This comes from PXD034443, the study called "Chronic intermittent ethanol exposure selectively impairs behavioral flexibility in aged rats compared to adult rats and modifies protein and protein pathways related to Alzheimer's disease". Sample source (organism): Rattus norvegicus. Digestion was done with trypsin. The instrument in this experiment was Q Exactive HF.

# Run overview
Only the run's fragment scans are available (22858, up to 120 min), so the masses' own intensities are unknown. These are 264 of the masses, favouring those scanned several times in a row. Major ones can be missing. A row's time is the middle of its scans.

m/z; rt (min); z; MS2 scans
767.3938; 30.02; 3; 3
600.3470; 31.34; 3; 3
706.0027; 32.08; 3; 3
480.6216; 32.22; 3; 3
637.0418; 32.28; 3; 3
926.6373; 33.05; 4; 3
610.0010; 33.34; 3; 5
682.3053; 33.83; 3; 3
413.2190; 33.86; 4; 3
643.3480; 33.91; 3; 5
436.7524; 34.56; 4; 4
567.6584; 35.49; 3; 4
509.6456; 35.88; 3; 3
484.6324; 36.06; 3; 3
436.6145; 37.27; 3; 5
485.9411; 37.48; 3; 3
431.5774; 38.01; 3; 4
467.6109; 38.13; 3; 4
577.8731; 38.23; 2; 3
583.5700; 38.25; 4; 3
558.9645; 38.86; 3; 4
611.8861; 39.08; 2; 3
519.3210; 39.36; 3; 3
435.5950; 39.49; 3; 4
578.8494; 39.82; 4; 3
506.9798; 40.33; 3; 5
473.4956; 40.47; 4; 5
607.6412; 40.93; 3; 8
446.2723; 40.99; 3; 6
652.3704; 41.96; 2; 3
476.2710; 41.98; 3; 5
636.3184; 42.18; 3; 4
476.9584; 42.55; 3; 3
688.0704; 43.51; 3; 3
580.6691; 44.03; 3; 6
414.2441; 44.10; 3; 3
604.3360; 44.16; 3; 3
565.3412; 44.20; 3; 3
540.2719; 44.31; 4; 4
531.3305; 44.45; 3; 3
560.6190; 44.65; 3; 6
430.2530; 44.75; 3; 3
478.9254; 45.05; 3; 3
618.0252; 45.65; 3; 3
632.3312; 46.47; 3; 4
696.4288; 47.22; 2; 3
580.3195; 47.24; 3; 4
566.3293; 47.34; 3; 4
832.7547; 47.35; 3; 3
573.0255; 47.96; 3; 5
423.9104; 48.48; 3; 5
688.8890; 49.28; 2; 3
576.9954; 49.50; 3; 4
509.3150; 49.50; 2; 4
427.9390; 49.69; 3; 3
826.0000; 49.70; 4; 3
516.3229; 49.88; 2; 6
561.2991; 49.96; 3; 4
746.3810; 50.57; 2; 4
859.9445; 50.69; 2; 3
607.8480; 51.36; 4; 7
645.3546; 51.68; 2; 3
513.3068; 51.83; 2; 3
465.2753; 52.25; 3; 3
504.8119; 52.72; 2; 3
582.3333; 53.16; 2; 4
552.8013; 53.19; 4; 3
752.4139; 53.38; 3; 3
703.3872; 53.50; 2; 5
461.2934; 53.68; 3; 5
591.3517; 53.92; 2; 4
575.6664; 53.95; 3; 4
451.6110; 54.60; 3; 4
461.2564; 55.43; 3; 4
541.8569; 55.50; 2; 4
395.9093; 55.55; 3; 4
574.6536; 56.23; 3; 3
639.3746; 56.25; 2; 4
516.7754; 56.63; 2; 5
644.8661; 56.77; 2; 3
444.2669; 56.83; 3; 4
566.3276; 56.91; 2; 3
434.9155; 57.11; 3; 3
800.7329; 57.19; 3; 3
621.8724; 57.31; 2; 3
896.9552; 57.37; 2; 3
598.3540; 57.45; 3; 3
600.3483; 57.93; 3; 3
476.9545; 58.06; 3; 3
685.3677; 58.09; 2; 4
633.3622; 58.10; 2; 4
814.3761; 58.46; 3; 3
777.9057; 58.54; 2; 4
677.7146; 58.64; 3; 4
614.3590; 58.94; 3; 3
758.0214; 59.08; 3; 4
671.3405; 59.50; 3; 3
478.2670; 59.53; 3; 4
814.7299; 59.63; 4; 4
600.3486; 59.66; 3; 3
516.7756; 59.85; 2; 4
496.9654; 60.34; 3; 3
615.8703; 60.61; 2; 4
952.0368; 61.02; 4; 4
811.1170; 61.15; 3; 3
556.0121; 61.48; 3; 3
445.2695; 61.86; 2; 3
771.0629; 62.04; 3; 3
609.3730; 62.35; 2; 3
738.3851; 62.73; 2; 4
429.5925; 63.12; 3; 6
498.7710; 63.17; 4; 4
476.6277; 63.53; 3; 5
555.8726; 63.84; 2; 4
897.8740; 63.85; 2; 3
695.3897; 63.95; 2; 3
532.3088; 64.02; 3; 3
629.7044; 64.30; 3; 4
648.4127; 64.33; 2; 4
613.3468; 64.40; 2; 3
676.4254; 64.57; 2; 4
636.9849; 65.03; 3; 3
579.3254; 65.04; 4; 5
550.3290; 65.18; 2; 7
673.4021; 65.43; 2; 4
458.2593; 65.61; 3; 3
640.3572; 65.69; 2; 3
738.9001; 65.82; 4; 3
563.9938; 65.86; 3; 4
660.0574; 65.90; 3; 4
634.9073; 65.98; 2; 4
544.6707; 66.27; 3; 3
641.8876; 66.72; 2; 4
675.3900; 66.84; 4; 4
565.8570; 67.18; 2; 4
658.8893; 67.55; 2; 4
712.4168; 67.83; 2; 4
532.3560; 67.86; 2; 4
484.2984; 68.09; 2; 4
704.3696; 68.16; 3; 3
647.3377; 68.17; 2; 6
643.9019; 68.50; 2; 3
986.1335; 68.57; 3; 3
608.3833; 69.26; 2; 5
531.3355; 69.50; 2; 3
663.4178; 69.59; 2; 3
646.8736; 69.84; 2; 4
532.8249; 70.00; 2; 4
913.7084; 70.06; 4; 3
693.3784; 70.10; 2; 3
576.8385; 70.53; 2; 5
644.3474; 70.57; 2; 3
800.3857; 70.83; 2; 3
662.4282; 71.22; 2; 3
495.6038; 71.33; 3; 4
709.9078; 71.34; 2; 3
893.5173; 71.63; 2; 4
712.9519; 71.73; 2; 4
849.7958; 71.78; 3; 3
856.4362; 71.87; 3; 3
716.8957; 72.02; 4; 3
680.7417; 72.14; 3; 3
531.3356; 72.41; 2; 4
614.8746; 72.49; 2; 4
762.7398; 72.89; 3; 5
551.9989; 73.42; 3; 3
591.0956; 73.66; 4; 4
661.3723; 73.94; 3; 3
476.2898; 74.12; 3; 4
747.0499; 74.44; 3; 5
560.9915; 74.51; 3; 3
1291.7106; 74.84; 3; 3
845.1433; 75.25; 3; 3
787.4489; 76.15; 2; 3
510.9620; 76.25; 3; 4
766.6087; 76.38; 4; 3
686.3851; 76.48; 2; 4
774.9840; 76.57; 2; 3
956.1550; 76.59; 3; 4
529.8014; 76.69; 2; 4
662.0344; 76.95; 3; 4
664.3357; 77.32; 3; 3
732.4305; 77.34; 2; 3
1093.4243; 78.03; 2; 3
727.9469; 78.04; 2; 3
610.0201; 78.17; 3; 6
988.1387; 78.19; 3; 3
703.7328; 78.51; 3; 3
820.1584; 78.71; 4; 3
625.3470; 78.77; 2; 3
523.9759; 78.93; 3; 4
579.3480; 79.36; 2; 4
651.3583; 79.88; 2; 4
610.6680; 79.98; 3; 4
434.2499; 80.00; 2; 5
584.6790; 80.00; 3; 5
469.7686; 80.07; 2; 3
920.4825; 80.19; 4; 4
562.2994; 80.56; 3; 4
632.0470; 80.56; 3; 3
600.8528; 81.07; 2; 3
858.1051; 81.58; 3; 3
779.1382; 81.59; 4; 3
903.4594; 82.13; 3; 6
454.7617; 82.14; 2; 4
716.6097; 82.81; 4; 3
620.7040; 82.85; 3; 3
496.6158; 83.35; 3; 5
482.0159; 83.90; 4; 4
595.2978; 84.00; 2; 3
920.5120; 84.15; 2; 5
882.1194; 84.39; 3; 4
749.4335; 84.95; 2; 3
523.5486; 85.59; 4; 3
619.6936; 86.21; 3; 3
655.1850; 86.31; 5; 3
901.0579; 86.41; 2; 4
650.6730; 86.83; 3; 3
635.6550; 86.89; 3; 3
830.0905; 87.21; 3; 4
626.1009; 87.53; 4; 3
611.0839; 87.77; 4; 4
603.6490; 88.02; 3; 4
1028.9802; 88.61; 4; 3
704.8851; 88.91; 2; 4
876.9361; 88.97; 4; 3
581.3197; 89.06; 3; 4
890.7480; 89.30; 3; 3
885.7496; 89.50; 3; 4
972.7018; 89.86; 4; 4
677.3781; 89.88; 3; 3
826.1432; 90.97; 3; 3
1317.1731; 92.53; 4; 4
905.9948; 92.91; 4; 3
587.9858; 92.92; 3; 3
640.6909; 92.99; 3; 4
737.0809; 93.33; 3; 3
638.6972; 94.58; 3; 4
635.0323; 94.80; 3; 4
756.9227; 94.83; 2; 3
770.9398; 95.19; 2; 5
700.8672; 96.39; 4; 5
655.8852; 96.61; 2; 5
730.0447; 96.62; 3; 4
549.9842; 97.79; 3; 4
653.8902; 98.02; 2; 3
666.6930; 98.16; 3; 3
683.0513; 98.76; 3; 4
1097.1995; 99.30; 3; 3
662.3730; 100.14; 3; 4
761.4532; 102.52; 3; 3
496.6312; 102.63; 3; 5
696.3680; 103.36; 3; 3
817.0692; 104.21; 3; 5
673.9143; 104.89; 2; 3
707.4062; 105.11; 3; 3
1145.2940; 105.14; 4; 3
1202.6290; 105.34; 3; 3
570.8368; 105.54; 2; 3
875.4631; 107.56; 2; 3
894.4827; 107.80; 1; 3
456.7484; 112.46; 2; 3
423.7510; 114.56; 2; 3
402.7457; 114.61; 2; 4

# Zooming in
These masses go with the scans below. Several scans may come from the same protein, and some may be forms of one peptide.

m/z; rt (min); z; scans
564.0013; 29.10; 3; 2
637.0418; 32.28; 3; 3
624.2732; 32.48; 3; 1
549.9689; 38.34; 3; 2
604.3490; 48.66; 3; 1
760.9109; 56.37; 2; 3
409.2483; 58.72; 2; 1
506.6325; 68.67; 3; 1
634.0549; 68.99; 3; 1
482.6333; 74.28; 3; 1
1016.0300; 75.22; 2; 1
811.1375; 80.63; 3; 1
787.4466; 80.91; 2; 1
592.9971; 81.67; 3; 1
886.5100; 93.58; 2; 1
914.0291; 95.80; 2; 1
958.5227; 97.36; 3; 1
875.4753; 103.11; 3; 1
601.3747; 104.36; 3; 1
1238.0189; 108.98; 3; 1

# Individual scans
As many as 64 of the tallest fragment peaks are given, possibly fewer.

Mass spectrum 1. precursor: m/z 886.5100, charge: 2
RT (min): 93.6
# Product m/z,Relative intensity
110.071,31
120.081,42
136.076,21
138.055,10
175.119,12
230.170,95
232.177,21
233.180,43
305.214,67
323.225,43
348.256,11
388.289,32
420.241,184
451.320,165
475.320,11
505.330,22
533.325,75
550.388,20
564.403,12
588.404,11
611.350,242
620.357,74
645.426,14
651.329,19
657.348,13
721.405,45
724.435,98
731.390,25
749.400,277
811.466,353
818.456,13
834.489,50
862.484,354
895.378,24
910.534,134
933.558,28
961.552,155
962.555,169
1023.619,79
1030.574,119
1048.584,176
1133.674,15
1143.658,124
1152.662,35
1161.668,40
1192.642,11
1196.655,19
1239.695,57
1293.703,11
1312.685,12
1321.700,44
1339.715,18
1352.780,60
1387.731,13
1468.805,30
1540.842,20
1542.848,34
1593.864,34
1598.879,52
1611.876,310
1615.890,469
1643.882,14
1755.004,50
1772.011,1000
What each peak is: y1 (451.320); y2 (611.350); y3 (724.435); y4 (811.466); y5 (910.534); y6 (1023.619); y7 (1152.662); y8 (1239.695); y9 (1352.780); b1 (420.241); b2 (533.325); b3 (620.357); b4 (749.400); b5 (862.484); b6 (961.552); b7 (1048.584); b8 (1161.668); b9 (1321.700); b4-H2O (731.390); b7-H2O (1030.574); b8-H2O (1143.658); a2 (505.330); a4 (721.405); a5 (834.489); a6 (933.558); a8 (1133.674); a9 (1293.703); parent (1772.011); cleaved tag (305.214); b6 13C (962.555)
Likeliest peptide: [+304.2071]-DLSELVSIC[+57.0215]K[+304.2071]
Estimated probability: 0.99
Protein: Phosphoinositide phospholipase C (Plcl2, F1M324)

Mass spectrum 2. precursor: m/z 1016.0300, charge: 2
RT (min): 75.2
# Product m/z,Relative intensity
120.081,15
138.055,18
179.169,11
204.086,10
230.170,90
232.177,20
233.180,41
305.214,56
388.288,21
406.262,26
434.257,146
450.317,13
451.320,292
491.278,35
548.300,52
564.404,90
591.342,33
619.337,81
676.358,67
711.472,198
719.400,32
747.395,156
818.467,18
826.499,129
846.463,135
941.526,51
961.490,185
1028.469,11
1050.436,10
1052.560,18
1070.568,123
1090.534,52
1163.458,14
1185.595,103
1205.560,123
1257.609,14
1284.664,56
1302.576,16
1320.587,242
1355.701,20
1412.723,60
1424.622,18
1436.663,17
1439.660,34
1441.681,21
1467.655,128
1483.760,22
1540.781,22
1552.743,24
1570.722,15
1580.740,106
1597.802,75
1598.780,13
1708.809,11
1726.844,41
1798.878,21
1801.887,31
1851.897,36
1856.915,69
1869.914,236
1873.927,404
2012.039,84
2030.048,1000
What each peak is: y1 (451.320); y2 (564.404); y3 (711.472); y4 (826.499); y5 (941.526); y6 (1070.568); y7 (1185.595); y8 (1284.664); y9 (1355.701); y10 (1412.723); y11 (1483.760); y12 (1540.781); y13 (1597.802); b1 (434.257); b2 (491.278); b3 (548.300); b4 (619.337); b5 (676.358); b6 (747.395); b7 (846.463); b8 (961.490); b9 (1090.534); b10 (1205.560); b11 (1320.587); b12 (1467.655); b13 (1580.740); y6-H2O (1052.560); b11-H2O (1302.576); a1 (406.262); a4 (591.342); a6 (719.400); a7 (818.467); a12 (1439.660); a13 (1552.743); immonium F (120.081); cleaved tag (305.214)
Likeliest peptide: [+304.2071]-EGGAGAVDEDDFIK[+304.2071]
Estimated probability: 0.99
Protein: CLIP-associating protein 2 (Clasp2, Q99JD4)

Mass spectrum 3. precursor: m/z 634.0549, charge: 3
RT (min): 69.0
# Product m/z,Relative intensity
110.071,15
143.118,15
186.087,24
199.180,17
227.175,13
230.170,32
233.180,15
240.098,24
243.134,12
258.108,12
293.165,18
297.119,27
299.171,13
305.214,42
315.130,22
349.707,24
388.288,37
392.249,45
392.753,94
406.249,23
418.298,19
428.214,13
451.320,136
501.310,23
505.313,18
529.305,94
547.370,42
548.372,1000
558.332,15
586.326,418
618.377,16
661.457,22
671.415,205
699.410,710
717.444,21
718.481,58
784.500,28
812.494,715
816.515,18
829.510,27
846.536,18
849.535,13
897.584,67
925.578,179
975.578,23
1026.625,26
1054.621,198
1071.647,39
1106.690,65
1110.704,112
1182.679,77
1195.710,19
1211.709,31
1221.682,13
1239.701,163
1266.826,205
What each peak is: y1 (451.320); y2 (548.372); y3 (661.457); y4 (718.481); y5 (846.536); y6 (975.578); b1 (392.249); b2 (529.305); b3 (586.326); b4 (699.410); b5 (812.494); b6 (925.578); b7 (1054.621); b8 (1182.679); b9 (1239.701); y5-NH3 (829.510); b9-H2O (1221.682); a2 (501.310); a3 (558.332); a4 (671.415); a5 (784.500); a6 (897.584); a7 (1026.625); a9 (1211.709); QG internal (186.087); LL-CO internal (199.180); LL internal (227.175); EQ-H2O internal (240.098); IE internal (243.134); EQ internal (258.108); EQG-H2O internal (297.119); QGI internal (299.171); EQG internal (315.130); IEQG internal (428.214); immonium H (110.071); cleaved tag (305.214)
Likeliest peptide: [+304.2071]-SHGLLIEQGIPK[+304.2071]
Estimated probability: 0.99
Protein: 5'-nucleotidase (Nt5c3a, A6K120)

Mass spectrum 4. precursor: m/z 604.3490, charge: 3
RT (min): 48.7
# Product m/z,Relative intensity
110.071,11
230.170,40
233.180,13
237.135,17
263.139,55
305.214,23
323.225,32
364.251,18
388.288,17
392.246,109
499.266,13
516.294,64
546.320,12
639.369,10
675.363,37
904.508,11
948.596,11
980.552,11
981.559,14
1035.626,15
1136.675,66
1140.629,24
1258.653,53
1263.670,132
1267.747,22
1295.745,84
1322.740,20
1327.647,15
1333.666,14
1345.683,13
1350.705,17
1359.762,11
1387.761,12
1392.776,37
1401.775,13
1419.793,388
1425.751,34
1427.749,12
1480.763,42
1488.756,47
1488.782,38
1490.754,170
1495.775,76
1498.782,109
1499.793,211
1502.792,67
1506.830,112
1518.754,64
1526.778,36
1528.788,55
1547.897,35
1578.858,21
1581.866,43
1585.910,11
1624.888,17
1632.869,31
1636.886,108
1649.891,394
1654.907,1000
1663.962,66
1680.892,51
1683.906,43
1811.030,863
What each peak is: y2 (263.139); y4 (516.294); y5 (948.596); y6 (1035.626); y7 (1136.675); y9 (1322.740); y10 (1419.793); b1 (392.246); b3 (546.320); b4 (675.363); b7 (1295.745); y4-NH3 (499.266); y10-H2O (1401.775); b7-H2O^2 (639.369); a1 (364.251); a7 (1267.747); parent (1811.030); cleaved tag (305.214)
Likeliest peptide: [+304.2071]-SPGETSK[+304.2071]PRPF
Estimated probability: 0.99
Protein: NSFL1 cofactor p47 (Nsfl1c, O35987)

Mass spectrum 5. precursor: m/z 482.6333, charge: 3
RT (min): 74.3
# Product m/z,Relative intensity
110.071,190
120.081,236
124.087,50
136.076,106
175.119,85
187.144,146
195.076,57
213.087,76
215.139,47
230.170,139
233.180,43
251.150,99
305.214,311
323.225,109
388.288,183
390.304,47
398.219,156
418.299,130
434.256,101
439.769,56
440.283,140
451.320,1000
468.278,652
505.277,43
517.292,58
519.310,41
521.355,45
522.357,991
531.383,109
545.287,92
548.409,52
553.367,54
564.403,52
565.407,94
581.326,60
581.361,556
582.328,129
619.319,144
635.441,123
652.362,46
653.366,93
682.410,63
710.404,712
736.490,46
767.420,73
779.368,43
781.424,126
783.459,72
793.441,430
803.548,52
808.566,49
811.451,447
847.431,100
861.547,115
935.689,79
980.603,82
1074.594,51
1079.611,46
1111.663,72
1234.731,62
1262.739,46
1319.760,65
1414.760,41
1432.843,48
What each peak is: y1 (451.320); y2 (522.357); y3 (635.441); y4 (736.490); b1 (468.278); b2 (581.361); b3 (710.404); b4 (811.451); b4-H2O (793.441); a1 (440.283); a2 (553.367); a3 (682.410); a4 (783.459); TL-CO internal (187.144); TL internal (215.139); immonium Y (136.076); cleaved tag (305.214)
Likeliest peptide: [+304.2071]-YIETLAK[+304.2071]
Estimated probability: 0.99
Protein: CLIP-associating protein 2 (Clasp2, Q99JD4)

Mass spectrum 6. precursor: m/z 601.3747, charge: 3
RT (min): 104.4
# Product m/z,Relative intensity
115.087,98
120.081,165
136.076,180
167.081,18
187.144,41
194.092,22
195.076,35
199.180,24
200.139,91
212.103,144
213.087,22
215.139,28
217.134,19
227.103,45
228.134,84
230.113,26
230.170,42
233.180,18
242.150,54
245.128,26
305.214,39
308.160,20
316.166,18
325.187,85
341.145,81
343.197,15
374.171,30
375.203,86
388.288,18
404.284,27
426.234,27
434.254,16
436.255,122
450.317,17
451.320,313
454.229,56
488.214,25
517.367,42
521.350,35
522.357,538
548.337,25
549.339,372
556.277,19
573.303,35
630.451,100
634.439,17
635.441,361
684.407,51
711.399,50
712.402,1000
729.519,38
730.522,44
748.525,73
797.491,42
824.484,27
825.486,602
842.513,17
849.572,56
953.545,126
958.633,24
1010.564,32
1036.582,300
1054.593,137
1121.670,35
What each peak is: y1 (451.320); y2 (522.357); y3 (635.441); y4 (748.525); y5 (849.572); b1 (436.255); b2 (549.339); b3 (712.402); b4 (825.486); b5 (953.545); b6 (1054.593); b6-H2O (1036.582); a3 (684.407); a4 (797.491); TL-CO internal (187.144); QT-H2O internal (212.103); TL internal (215.139); QT internal (230.113); LQ internal (242.150); LQT-H2O internal (325.187); LQT internal (343.197); immonium Y (136.076); cleaved tag (305.214)
Likeliest peptide: [+304.2071]-MIYLQTLLAK[+304.2071]
Estimated probability: 0.99
Protein: Breakpoint cluster region protein (Bcr, F1LXF1)

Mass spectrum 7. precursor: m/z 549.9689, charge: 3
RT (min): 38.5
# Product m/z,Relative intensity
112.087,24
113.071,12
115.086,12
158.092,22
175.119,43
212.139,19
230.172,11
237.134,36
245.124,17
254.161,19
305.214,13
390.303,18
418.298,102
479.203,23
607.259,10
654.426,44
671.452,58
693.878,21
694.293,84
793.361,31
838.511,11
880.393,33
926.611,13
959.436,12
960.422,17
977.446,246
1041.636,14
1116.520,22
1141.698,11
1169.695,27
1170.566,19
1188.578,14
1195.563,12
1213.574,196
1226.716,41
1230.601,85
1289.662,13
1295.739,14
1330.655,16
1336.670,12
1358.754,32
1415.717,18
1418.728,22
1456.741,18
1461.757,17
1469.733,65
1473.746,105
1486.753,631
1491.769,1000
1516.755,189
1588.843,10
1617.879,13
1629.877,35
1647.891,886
What each peak is: y1 (175.119); y4 (479.203); y5 (607.259); y6 (694.293); y7 (793.361); y8 (880.393); y9 (977.446); y11 (1230.601); b1 (418.298); b3 (671.452); b7 (1041.636); b8 (1169.695); b9 (1226.716); b10^2 (693.878); y1-NH3 (158.092); y2-NH3 (245.124); y9-H2O (959.436); y9-NH3 (960.422); y10-NH3 (1116.520); y11-NH3 (1213.574); b3-NH3 (654.426); b5-NH3 (838.511); b11-NH3 (1456.741); a1 (390.303); a8 (1141.698); parent (1647.891); immonium R-NH3 (112.087); cleaved tag (305.214)
Likeliest peptide: [+304.2071]-IPRPSVSQGC[+57.0215]SR
Estimated probability: 0.99
Protein: CLIP-associating protein 2 (Clasp2, Q99JD4)

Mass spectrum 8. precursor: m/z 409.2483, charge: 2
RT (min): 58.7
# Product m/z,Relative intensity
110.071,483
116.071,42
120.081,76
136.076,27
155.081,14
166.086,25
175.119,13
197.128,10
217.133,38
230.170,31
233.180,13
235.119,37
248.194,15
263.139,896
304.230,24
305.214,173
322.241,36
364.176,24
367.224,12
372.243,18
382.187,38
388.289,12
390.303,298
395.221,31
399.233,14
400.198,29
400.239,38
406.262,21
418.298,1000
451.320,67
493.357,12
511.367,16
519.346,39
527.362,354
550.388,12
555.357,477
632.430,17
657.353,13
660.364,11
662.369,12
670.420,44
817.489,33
What each peak is: none
Likeliest peptide: unknown

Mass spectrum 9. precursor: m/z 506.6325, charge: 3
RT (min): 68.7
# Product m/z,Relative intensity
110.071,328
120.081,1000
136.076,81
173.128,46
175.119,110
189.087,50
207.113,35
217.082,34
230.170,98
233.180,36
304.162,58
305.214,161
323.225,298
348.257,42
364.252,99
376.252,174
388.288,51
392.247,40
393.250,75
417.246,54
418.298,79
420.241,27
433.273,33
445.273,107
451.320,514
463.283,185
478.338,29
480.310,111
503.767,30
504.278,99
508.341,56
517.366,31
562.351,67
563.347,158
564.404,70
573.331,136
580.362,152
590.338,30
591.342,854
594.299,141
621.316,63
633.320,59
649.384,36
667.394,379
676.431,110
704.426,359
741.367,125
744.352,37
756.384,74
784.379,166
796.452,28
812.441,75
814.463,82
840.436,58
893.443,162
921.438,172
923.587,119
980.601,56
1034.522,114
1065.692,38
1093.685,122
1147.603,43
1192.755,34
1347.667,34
What each peak is: y1 (451.320); y2 (580.362); y3 (667.394); y4 (814.463); b1 (376.252); b2 (463.283); b3 (591.342); b4 (704.426); y2-H2O (562.351); y3-H2O (649.384); y4-H2O (796.452); b2-H2O (445.273); b3-H2O (573.331); a1 (348.257); a3 (563.347); a4 (676.431); SE-CO internal (189.087); SE internal (217.082); immonium F (120.081); cleaved tag (305.214)
Likeliest peptide: [+304.2071]-ASQLFSEK[+304.2071]
Estimated probability: 0.99
Protein: Endophilin-A3 (Sh3gl3, O35180)

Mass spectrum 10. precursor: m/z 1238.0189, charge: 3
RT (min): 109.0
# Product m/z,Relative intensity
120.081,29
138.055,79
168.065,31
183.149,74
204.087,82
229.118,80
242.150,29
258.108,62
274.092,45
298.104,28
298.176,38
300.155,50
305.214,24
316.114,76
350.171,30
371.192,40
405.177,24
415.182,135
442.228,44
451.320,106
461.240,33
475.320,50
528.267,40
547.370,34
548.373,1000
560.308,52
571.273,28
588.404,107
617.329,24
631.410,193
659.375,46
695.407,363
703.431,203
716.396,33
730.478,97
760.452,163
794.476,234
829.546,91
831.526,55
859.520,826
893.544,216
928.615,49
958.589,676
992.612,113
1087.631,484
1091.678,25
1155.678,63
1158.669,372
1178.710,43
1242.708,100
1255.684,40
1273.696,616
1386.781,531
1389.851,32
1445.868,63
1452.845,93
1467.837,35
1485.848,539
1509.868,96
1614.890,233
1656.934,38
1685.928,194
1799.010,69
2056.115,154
What each peak is: y1 (451.320); y2 (548.373); y3 (695.407); y4 (794.476); y5 (893.544); y6 (992.612); y7 (1155.678); y8 (1242.708); y10 (1452.845); y11 (1509.868); y12 (1656.934); b2 (475.320); b3 (588.404); b4 (703.431); b5 (760.452); b6 (859.520); b7 (958.589); b8 (1087.631); b9 (1158.669); b10 (1273.696); b11 (1386.781); b12 (1485.848); b13 (1614.890); b14 (1685.928); b15 (1799.010); b17 (2056.115); y3-CH4SO (631.410); y4-CH4SO (730.478); y5-CH4SO (829.546); y6-CH4SO (928.615); y7-CH4SO (1091.678); y8-CH4SO (1178.710); y11-CH4SO (1445.868); b10-H2O (1255.684); b12-H2O (1467.837); a6 (831.526); ID internal (229.118); LQ internal (242.150); QE internal (258.108); EAD-H2O internal (298.104); PIS internal (298.176); VEA internal (300.155); EAD internal (316.114); SYV internal (350.171); LQE internal (371.192); QEF internal (405.177); VEAD internal (415.182); EALQ internal (442.228); PISY internal (461.240); PISYV internal (560.308); PISYVV internal (659.375); immonium F (120.081); cleaved tag (305.214)
Likeliest peptide: [+304.2071]-GLIDGVVEADLVEALQEFGPISYVVVM[+15.9949]PK[+304.2071]
Estimated probability: 0.99
Protein: Heterogeneous nuclear ribonucleoprotein L (Hnrnpl, F1LQ48)

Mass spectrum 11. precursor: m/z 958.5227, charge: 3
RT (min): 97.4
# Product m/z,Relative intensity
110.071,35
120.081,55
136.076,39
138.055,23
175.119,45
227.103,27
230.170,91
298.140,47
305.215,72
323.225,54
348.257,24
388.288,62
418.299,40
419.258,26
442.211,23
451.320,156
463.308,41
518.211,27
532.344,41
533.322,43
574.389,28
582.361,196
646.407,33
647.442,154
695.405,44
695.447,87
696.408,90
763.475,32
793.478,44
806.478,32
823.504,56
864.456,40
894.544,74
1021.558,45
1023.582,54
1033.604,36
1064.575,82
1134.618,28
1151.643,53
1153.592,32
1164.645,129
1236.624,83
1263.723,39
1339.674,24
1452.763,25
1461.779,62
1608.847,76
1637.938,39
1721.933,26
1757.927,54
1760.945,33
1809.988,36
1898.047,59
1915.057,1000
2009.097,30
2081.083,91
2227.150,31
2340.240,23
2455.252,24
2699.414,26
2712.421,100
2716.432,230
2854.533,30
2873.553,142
What each peak is: y1 (175.119); y8 (864.456); y10 (1064.575); y12 (1236.624); y17 (2081.083); b1 (418.299); b2 (533.322); b3 (646.407); b4 (793.478); b9 (1637.938); b11 (1809.988); parent (2873.553); immonium F (120.081); cleaved tag (305.215)
Likeliest peptide: [+304.2071]-IDIFPAK[+304.2071]EN[+0.9840]GDLSPFSGTSLR
Estimated probability: 0.85
Protein: 1-phosphatidylinositol 4,5-bisphosphate phosphodiesterase gamma-1 (Plcg1, P10686)

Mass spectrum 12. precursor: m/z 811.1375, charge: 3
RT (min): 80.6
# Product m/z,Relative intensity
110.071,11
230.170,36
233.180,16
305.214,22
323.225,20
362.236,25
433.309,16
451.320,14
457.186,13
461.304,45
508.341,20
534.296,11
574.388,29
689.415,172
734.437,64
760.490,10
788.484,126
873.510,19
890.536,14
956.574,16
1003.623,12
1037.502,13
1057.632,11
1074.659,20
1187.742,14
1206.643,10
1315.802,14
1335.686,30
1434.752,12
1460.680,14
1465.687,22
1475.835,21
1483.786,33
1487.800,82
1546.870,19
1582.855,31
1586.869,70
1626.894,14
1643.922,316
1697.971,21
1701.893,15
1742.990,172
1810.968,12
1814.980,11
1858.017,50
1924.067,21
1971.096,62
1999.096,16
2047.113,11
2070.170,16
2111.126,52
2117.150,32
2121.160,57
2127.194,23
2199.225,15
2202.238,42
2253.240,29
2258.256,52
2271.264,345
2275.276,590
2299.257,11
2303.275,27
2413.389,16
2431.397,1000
What each peak is: y1 (451.320); y2 (508.341); y4 (734.437); y5 (890.536); y6 (1003.623); y7 (1074.659); y8 (1187.742); y9 (1315.802); y10 (1475.835); y11 (1546.870); y12 (1643.922); y13 (1742.990); y14 (1858.017); y15 (1971.096); y16 (2070.170); b1 (362.236); b2 (461.304); b3 (574.388); b4 (689.415); b5 (788.484); b7 (956.574); b13 (1697.971); b15 (1924.067); y5-NH3 (873.510); y7-NH3 (1057.632); y12-NH3 (1626.894); a2 (433.309); a5 (760.490); parent (2431.397); PAC[+57.0215]Q internal (457.186); cleaved tag (305.214)
Likeliest peptide: [+304.2071]-GVLDVPAC[+57.0215]QIAIRPEGK[+304.2071]
Estimated probability: 0.99
Protein: 1-phosphatidylinositol 4,5-bisphosphate phosphodiesterase gamma-1 (Plcg1, P10686)

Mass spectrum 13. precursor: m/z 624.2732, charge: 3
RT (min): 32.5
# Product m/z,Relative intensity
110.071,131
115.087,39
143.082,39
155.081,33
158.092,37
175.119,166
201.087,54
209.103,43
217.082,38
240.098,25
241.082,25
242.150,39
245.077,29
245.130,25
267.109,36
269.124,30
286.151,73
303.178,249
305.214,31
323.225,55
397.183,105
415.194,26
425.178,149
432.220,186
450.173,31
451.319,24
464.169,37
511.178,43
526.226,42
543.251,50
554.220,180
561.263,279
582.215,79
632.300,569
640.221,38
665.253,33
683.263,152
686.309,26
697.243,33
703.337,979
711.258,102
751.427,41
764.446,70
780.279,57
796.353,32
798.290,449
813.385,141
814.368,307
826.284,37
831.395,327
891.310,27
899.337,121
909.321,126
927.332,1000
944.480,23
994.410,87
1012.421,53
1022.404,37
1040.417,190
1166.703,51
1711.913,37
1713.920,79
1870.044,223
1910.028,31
What each peak is: y1 (175.119); y2 (303.178); y3 (432.220); y4 (561.263); y5 (632.300); y6 (703.337); y7 (831.395); y8 (944.480); b2 (217.082); b4 (425.178); b5 (554.220); b6 (683.263); b7 (798.290); b8 (927.332); b8^2 (464.169); b9 (1040.417); y1-NH3 (158.092); y2-NH3 (286.151); y3-NH3 (415.194); y4-H2O (543.251); y6-NH3 (686.309); y7-H2O (813.385); y7-NH3 (814.368); b6-H2O (665.253); b7-H2O (780.279); b8-H2O (909.321); b9-H2O (1022.404); a4 (397.183); a5 (526.226); a8 (899.337); a9 (1012.421); AA-CO internal (115.087); AA internal (143.082); AE internal (201.087); AH internal (209.103); LQ internal (242.150); ED internal (245.077); HE internal (267.109); HEED internal (511.178); immonium H (110.071)
Likeliest peptide: TDAHEEDELQAAEEQR
Estimated probability: 0.99
Protein: Coiled-coil domain-containing protein 93 (Ccdc93, Q5BJT7)

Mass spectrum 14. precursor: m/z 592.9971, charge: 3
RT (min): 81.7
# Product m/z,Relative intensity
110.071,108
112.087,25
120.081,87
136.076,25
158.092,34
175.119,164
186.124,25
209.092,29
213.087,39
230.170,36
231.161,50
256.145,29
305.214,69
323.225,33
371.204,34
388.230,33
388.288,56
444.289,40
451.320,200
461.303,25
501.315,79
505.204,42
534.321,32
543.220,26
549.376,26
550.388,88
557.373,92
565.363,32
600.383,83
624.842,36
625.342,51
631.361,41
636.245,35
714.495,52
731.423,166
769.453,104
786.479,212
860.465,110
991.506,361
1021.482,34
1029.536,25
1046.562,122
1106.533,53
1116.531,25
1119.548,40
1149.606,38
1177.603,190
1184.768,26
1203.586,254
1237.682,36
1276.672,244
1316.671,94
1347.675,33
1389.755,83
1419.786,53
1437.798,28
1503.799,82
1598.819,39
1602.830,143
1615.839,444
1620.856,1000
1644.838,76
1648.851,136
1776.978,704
What each peak is: y1 (175.119); y3 (388.230); y4 (501.315); y5 (600.383); y6 (731.423); y7 (860.465); y8 (991.506); y9 (1106.533); y10 (1203.586); y11 (1316.671); b1^2 (231.161); b4 (786.479); b6 (1046.562); b7 (1177.603); b8 (1276.672); b9 (1389.755); b10 (1503.799); y1-NH3 (158.092); y3-NH3 (371.204); b2-NH3 (557.373); b4-NH3 (769.453); b6-NH3 (1029.536); a7 (1149.606); parent (1776.978); immonium R-NH3 (112.087); cleaved tag (305.214)
Likeliest peptide: [+304.2071]-RLPDMEMVINVR
Estimated probability: 0.99
Protein: Protein O-glucosyltransferase 1 (Poglut1, G3V9D0)

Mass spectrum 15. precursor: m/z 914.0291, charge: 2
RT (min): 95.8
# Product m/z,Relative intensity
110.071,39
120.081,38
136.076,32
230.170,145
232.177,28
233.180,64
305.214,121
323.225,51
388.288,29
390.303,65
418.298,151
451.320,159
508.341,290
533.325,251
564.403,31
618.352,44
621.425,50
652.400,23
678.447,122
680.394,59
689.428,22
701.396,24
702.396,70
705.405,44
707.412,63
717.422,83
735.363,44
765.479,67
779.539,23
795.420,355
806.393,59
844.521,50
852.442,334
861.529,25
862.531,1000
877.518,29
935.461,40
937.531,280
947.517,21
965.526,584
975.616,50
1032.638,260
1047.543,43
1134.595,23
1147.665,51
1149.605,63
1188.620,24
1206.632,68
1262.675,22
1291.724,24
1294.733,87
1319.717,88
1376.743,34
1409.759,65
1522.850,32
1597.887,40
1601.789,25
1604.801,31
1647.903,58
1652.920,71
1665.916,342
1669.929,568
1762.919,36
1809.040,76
What each peak is: y1 (451.320); y2 (508.341); y3 (621.425); y4 (678.447); y5 (765.479); y6 (862.531); y7 (975.616); y8 (1032.638); y9 (1147.665); y10 (1294.733); y11 (1409.759); b1 (418.298); b2 (533.325); b3 (680.394); b4 (795.420); b5 (852.442); b6 (965.526); b8 (1149.605); b9 (1206.632); b10 (1319.717); b11 (1376.743); y6-H2O (844.521); b6-H2O (947.517); b9-H2O (1188.620); a1 (390.303); a3 (652.400); a6 (937.531); a10 (1291.724); immonium F (120.081); cleaved tag (305.214)
Likeliest peptide: [+304.2071]-LDFDGLPSGIGK[+304.2071]
Estimated probability: 0.99
Protein: Protein flightless-1 homolog (Flii, Q5RKI5)

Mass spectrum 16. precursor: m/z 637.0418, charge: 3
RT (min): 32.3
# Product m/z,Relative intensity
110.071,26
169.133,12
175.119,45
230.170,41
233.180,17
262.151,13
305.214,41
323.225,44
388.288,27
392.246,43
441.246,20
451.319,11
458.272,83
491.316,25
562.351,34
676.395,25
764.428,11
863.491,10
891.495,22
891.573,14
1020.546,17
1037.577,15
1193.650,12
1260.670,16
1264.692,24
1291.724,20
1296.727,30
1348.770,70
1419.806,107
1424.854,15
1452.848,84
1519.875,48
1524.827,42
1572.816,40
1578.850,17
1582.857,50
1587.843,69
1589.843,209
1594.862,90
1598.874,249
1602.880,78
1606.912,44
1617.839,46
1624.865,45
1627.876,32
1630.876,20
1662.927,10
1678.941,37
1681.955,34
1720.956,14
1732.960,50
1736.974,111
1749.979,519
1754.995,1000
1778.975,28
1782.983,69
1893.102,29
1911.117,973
What each peak is: y1 (175.119); y2 (262.151); y4 (458.272); b1 (392.246); b2 (491.316); b3 (562.351); b5 (676.395); y4-NH3 (441.246); cleaved tag (305.214)
Likeliest peptide: [+304.2071]-SVAGGSQQK[+304.2071]PVSR
Estimated probability: 0.90
Protein: Proline rich 36 (Prr36, D3ZUH5)

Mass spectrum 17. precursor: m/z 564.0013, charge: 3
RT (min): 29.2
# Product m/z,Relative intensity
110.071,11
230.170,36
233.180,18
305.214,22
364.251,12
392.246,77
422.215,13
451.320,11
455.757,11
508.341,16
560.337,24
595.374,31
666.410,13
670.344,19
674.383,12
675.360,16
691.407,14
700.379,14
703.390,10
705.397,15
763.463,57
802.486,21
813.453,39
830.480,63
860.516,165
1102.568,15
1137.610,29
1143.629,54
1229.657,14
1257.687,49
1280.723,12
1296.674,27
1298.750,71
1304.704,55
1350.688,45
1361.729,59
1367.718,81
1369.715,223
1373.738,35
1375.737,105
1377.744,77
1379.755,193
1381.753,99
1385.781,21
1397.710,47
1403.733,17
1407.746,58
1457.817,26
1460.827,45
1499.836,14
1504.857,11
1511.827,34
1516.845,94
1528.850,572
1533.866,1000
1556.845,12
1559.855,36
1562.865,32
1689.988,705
What each peak is: y1 (451.320); y2 (508.341); y3 (595.374); y4 (666.410); y5 (763.463); y6 (860.516); y10 (1298.750); b1 (392.246); b3 (560.337); b4 (674.383); b5 (830.480); b5-NH3 (813.453); b6-NH3^2 (455.757); a1 (364.251); a5 (802.486); parent (1689.988); cleaved tag (305.214)
Likeliest peptide: [+304.2071]-SPANRPPASGK[+304.2071]
Estimated probability: 0.90
Protein: Proline rich 36 (Prr36, D3ZUH5)

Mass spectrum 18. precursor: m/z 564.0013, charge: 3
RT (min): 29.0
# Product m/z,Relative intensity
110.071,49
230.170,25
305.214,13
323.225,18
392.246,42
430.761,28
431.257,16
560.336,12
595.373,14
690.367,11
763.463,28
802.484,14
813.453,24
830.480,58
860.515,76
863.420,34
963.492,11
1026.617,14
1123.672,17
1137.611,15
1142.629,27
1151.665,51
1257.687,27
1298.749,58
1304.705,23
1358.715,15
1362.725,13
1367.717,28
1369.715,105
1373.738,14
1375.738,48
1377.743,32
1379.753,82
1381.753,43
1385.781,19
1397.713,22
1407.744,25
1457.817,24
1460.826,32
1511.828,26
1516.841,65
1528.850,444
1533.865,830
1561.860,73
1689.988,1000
The same precursor as scan 17 and at about the same time. The peaks in common include that scan's b1, b3, b5, y3, y5, y6 and y10.
What each peak is: y3 (595.373); y5 (763.463); y6 (860.515); y6^2 (430.761); y10 (1298.749); b1 (392.246); b3 (560.336); b5 (830.480); b5-NH3 (813.453); a5 (802.484); parent (1689.988); cleaved tag (305.214)
Likeliest peptide: [+304.2071]-SPANRPPASGK[+304.2071]
Estimated probability: 0.90
Protein: Proline rich 36 (Prr36, D3ZUH5)

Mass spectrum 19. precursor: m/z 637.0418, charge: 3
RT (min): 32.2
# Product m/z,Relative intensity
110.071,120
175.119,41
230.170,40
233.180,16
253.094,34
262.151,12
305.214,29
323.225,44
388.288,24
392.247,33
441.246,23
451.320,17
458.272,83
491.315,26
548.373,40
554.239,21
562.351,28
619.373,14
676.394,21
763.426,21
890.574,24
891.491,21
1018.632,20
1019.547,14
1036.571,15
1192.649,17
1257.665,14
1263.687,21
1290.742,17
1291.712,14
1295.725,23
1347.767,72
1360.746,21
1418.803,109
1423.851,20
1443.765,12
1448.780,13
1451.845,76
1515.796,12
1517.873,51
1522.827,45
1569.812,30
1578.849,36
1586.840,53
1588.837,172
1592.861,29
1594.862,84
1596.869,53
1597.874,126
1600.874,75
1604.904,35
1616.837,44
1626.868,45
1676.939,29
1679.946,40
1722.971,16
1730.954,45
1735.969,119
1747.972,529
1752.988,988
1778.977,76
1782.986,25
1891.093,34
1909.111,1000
Same precursor as scan 16 and at about the same time. Shared peaks include scan 16's b1, b2, b3, b5, y1, y2 and y4.
What each peak is: y1 (175.119); y2 (262.151); y4 (458.272); y5 (890.574); y6 (1018.632); y9 (1290.742); y10 (1347.767); y11 (1418.803); y12 (1517.873); b1 (392.247); b2 (491.315); b3 (562.351); b4 (619.373); b5 (676.394); b6 (763.426); b7 (891.491); b8 (1019.547); b9 (1451.845); y4-NH3 (441.246); a9 (1423.851); parent (1909.111); cleaved tag (305.214)
Likeliest peptide: [+304.2071]-SVAGGSQQK[+304.2071]PVSR
Estimated probability: 0.90
Protein: Proline rich 36 (Prr36, D3ZUH5)

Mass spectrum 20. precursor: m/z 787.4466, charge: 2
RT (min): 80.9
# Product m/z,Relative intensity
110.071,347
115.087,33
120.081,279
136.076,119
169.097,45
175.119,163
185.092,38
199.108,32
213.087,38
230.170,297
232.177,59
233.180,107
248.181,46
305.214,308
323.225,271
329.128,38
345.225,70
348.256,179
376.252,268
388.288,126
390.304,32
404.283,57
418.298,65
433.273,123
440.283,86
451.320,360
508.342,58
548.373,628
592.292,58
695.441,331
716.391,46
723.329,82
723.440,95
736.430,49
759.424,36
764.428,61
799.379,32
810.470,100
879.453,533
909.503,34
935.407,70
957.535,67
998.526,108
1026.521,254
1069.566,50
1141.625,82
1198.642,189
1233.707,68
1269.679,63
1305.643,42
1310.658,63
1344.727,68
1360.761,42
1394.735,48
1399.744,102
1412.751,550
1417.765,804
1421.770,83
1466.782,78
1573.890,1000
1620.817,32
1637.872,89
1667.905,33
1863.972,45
What each peak is: y1 (451.320); y2 (548.373); y3 (695.441); y4 (810.470); y5 (957.535); y7 (1141.625); y8 (1198.642); b1 (376.252); b2 (433.273); b5 (764.428); b6 (879.453); b7 (1026.521); a1 (348.256); a5 (736.430); a7 (998.526); parent (1573.890); immonium F (120.081); cleaved tag (305.214)
Likeliest peptide: [+304.2071]-AGPSFDFPK[+304.2071]
Estimated probability: 0.99
Protein: Serine/threonine-protein kinase (Ulk1, D3ZMG0)

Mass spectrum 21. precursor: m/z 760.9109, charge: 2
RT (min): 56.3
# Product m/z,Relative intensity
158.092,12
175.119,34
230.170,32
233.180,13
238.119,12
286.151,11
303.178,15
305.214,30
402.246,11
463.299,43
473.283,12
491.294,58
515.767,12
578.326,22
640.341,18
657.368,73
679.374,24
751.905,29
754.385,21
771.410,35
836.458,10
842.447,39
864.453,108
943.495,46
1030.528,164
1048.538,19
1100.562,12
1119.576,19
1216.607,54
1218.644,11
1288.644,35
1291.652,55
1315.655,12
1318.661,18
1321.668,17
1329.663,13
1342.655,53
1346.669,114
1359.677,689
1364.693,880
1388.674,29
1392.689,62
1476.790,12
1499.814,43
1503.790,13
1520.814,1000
What each peak is: y1 (175.119); y3 (303.178); y4 (402.246); y5 (473.283); y7 (657.368); y8 (771.410); y9 (842.447); y10 (943.495); y11 (1030.528); y11^2 (515.767); b1 (491.294); b2 (578.326); b3 (679.374); b5 (864.453); b7 (1048.538); b8 (1119.576); b9 (1218.644); y1-NH3 (158.092); y3-NH3 (286.151); y7-NH3 (640.341); y8-NH3 (754.385); a1 (463.299); a5 (836.458); parent-H2O^2 (751.905); parent (1520.814); cleaved tag (305.214)
Likeliest peptide: [+304.2071]-WSTANPSAVAGR
Estimated probability: 0.99
Protein: CLIP-associating protein 2 (Clasp2, Q99JD4)

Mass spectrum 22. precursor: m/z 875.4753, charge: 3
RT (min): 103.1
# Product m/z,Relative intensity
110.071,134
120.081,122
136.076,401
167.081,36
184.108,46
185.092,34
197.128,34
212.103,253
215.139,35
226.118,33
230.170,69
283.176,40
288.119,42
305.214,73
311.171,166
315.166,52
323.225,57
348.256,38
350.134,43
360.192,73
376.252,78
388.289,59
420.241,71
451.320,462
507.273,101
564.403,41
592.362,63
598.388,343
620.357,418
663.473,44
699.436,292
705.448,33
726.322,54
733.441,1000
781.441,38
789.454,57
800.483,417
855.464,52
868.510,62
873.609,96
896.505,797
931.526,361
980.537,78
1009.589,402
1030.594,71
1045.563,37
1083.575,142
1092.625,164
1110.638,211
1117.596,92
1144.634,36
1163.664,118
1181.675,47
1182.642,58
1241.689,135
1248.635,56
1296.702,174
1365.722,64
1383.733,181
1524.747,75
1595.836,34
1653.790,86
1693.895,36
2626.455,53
What each peak is: y1 (451.320); y2 (598.388); y3 (699.436); y4 (800.483); y5 (931.526); y6 (1030.594); y7 (1144.634); y8 (1241.689); b1 (420.241); b2 (507.273); b3 (620.357); b4 (733.441); b5 (896.505); b6 (1009.589); b7 (1110.638); b8 (1181.675); b9 (1296.702); b10 (1383.733); b13 (1693.895); b7-H2O (1092.625); b8-H2O (1163.664); b10-H2O (1365.722); a3 (592.362); a4 (705.448); a5 (868.510); SP-H2O internal (167.081); PN-CO internal (184.108); SP internal (185.092); LT-H2O internal (197.128); PN internal (212.103); LT internal (215.139); TAD internal (288.119); PNV internal (311.171); immonium F (120.081); immonium Y (136.076); cleaved tag (305.214)
Likeliest peptide: [+304.2071]-DSIIYLTADSPNVMTTFK[+304.2071]
Estimated probability: 0.99
Protein: tRNA methyltransferase 10 homolog C (Trmt10c, Q5U2R4)
Probable second peptide in the scan: [+304.2071]-ANITFEHMFEEVPIVIK[+304.2071], 3+, precursor 875.82. Ions: y2 (564.403); y3 (663.473); y5 (873.609); b6 (980.537); b7 (1117.596); b8 (1248.635); b10 (1524.747); b11 (1653.790)

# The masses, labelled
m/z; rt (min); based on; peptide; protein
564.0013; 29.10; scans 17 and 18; [+304.2071]-SPANRPPASGK[+304.2071]; Prr36
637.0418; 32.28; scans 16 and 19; [+304.2071]-SVAGGSQQK[+304.2071]PVSR; Prr36
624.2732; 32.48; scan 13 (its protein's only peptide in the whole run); TDAHEEDELQAAEEQR; Ccdc93 (rests on one peptide)
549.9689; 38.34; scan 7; [+304.2071]-IPRPSVSQGC[+57.0215]SR; Clasp2
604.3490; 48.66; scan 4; [+304.2071]-SPGETSK[+304.2071]PRPF; Nsfl1c
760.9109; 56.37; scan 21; [+304.2071]-WSTANPSAVAGR; Clasp2
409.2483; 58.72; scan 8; not assigned; -
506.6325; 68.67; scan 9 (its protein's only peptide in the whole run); [+304.2071]-ASQLFSEK[+304.2071]; Sh3gl3 (rests on one peptide)
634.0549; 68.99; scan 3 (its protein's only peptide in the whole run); [+304.2071]-SHGLLIEQGIPK[+304.2071]; Nt5c3a (rests on one peptide)
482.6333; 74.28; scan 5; [+304.2071]-YIETLAK[+304.2071]; Clasp2
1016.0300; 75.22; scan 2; [+304.2071]-EGGAGAVDEDDFIK[+304.2071]; Clasp2
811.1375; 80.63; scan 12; [+304.2071]-GVLDVPAC[+57.0215]QIAIRPEGK[+304.2071]; Plcg1
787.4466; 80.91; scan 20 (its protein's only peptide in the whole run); [+304.2071]-AGPSFDFPK[+304.2071]; Ulk1 (rests on one peptide)
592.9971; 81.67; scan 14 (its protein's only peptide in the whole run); [+304.2071]-RLPDMEMVINVR; Poglut1 (rests on one peptide)
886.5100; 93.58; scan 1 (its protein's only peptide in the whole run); [+304.2071]-DLSELVSIC[+57.0215]K[+304.2071]; Plcl2 (rests on one peptide)
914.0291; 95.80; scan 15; [+304.2071]-LDFDGLPSGIGK[+304.2071]; Flii
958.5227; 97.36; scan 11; [+304.2071]-IDIFPAK[+304.2071]EN[+0.9840]GDLSPFSGTSLR; Plcg1
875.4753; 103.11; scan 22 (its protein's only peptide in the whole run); [+304.2071]-DSIIYLTADSPNVMTTFK[+304.2071]; Trmt10c (rests on one peptide)
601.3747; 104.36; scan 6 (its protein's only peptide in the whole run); [+304.2071]-MIYLQTLLAK[+304.2071]; Bcr (rests on one peptide)
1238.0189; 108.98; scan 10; [+304.2071]-GLIDGVVEADLVEALQEFGPISYVVVM[+15.9949]PK[+304.2071]; Hnrnpl

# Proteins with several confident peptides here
- Scans 2, 5, 7 and 21: 4 peptides of CLIP-associating protein 2 (Clasp2, Q99JD4). These scans cover residues 65-78, 345-356, 525-536 and 791-797 of its 1286 residues.
- Scans 11 and 12: 2 peptides of 1-phosphatidylinositol 4,5-bisphosphate phosphodiesterase gamma-1 (Plcg1, P10686). These scans cover residues 874-890 and 1209-1229 of its 1290 residues.
- Scans 16, 17, 18 and 19: 2 peptides of Proline rich 36 (Prr36, D3ZUH5). These scans cover residues 97-107 and 241-253 of its 1079 residues.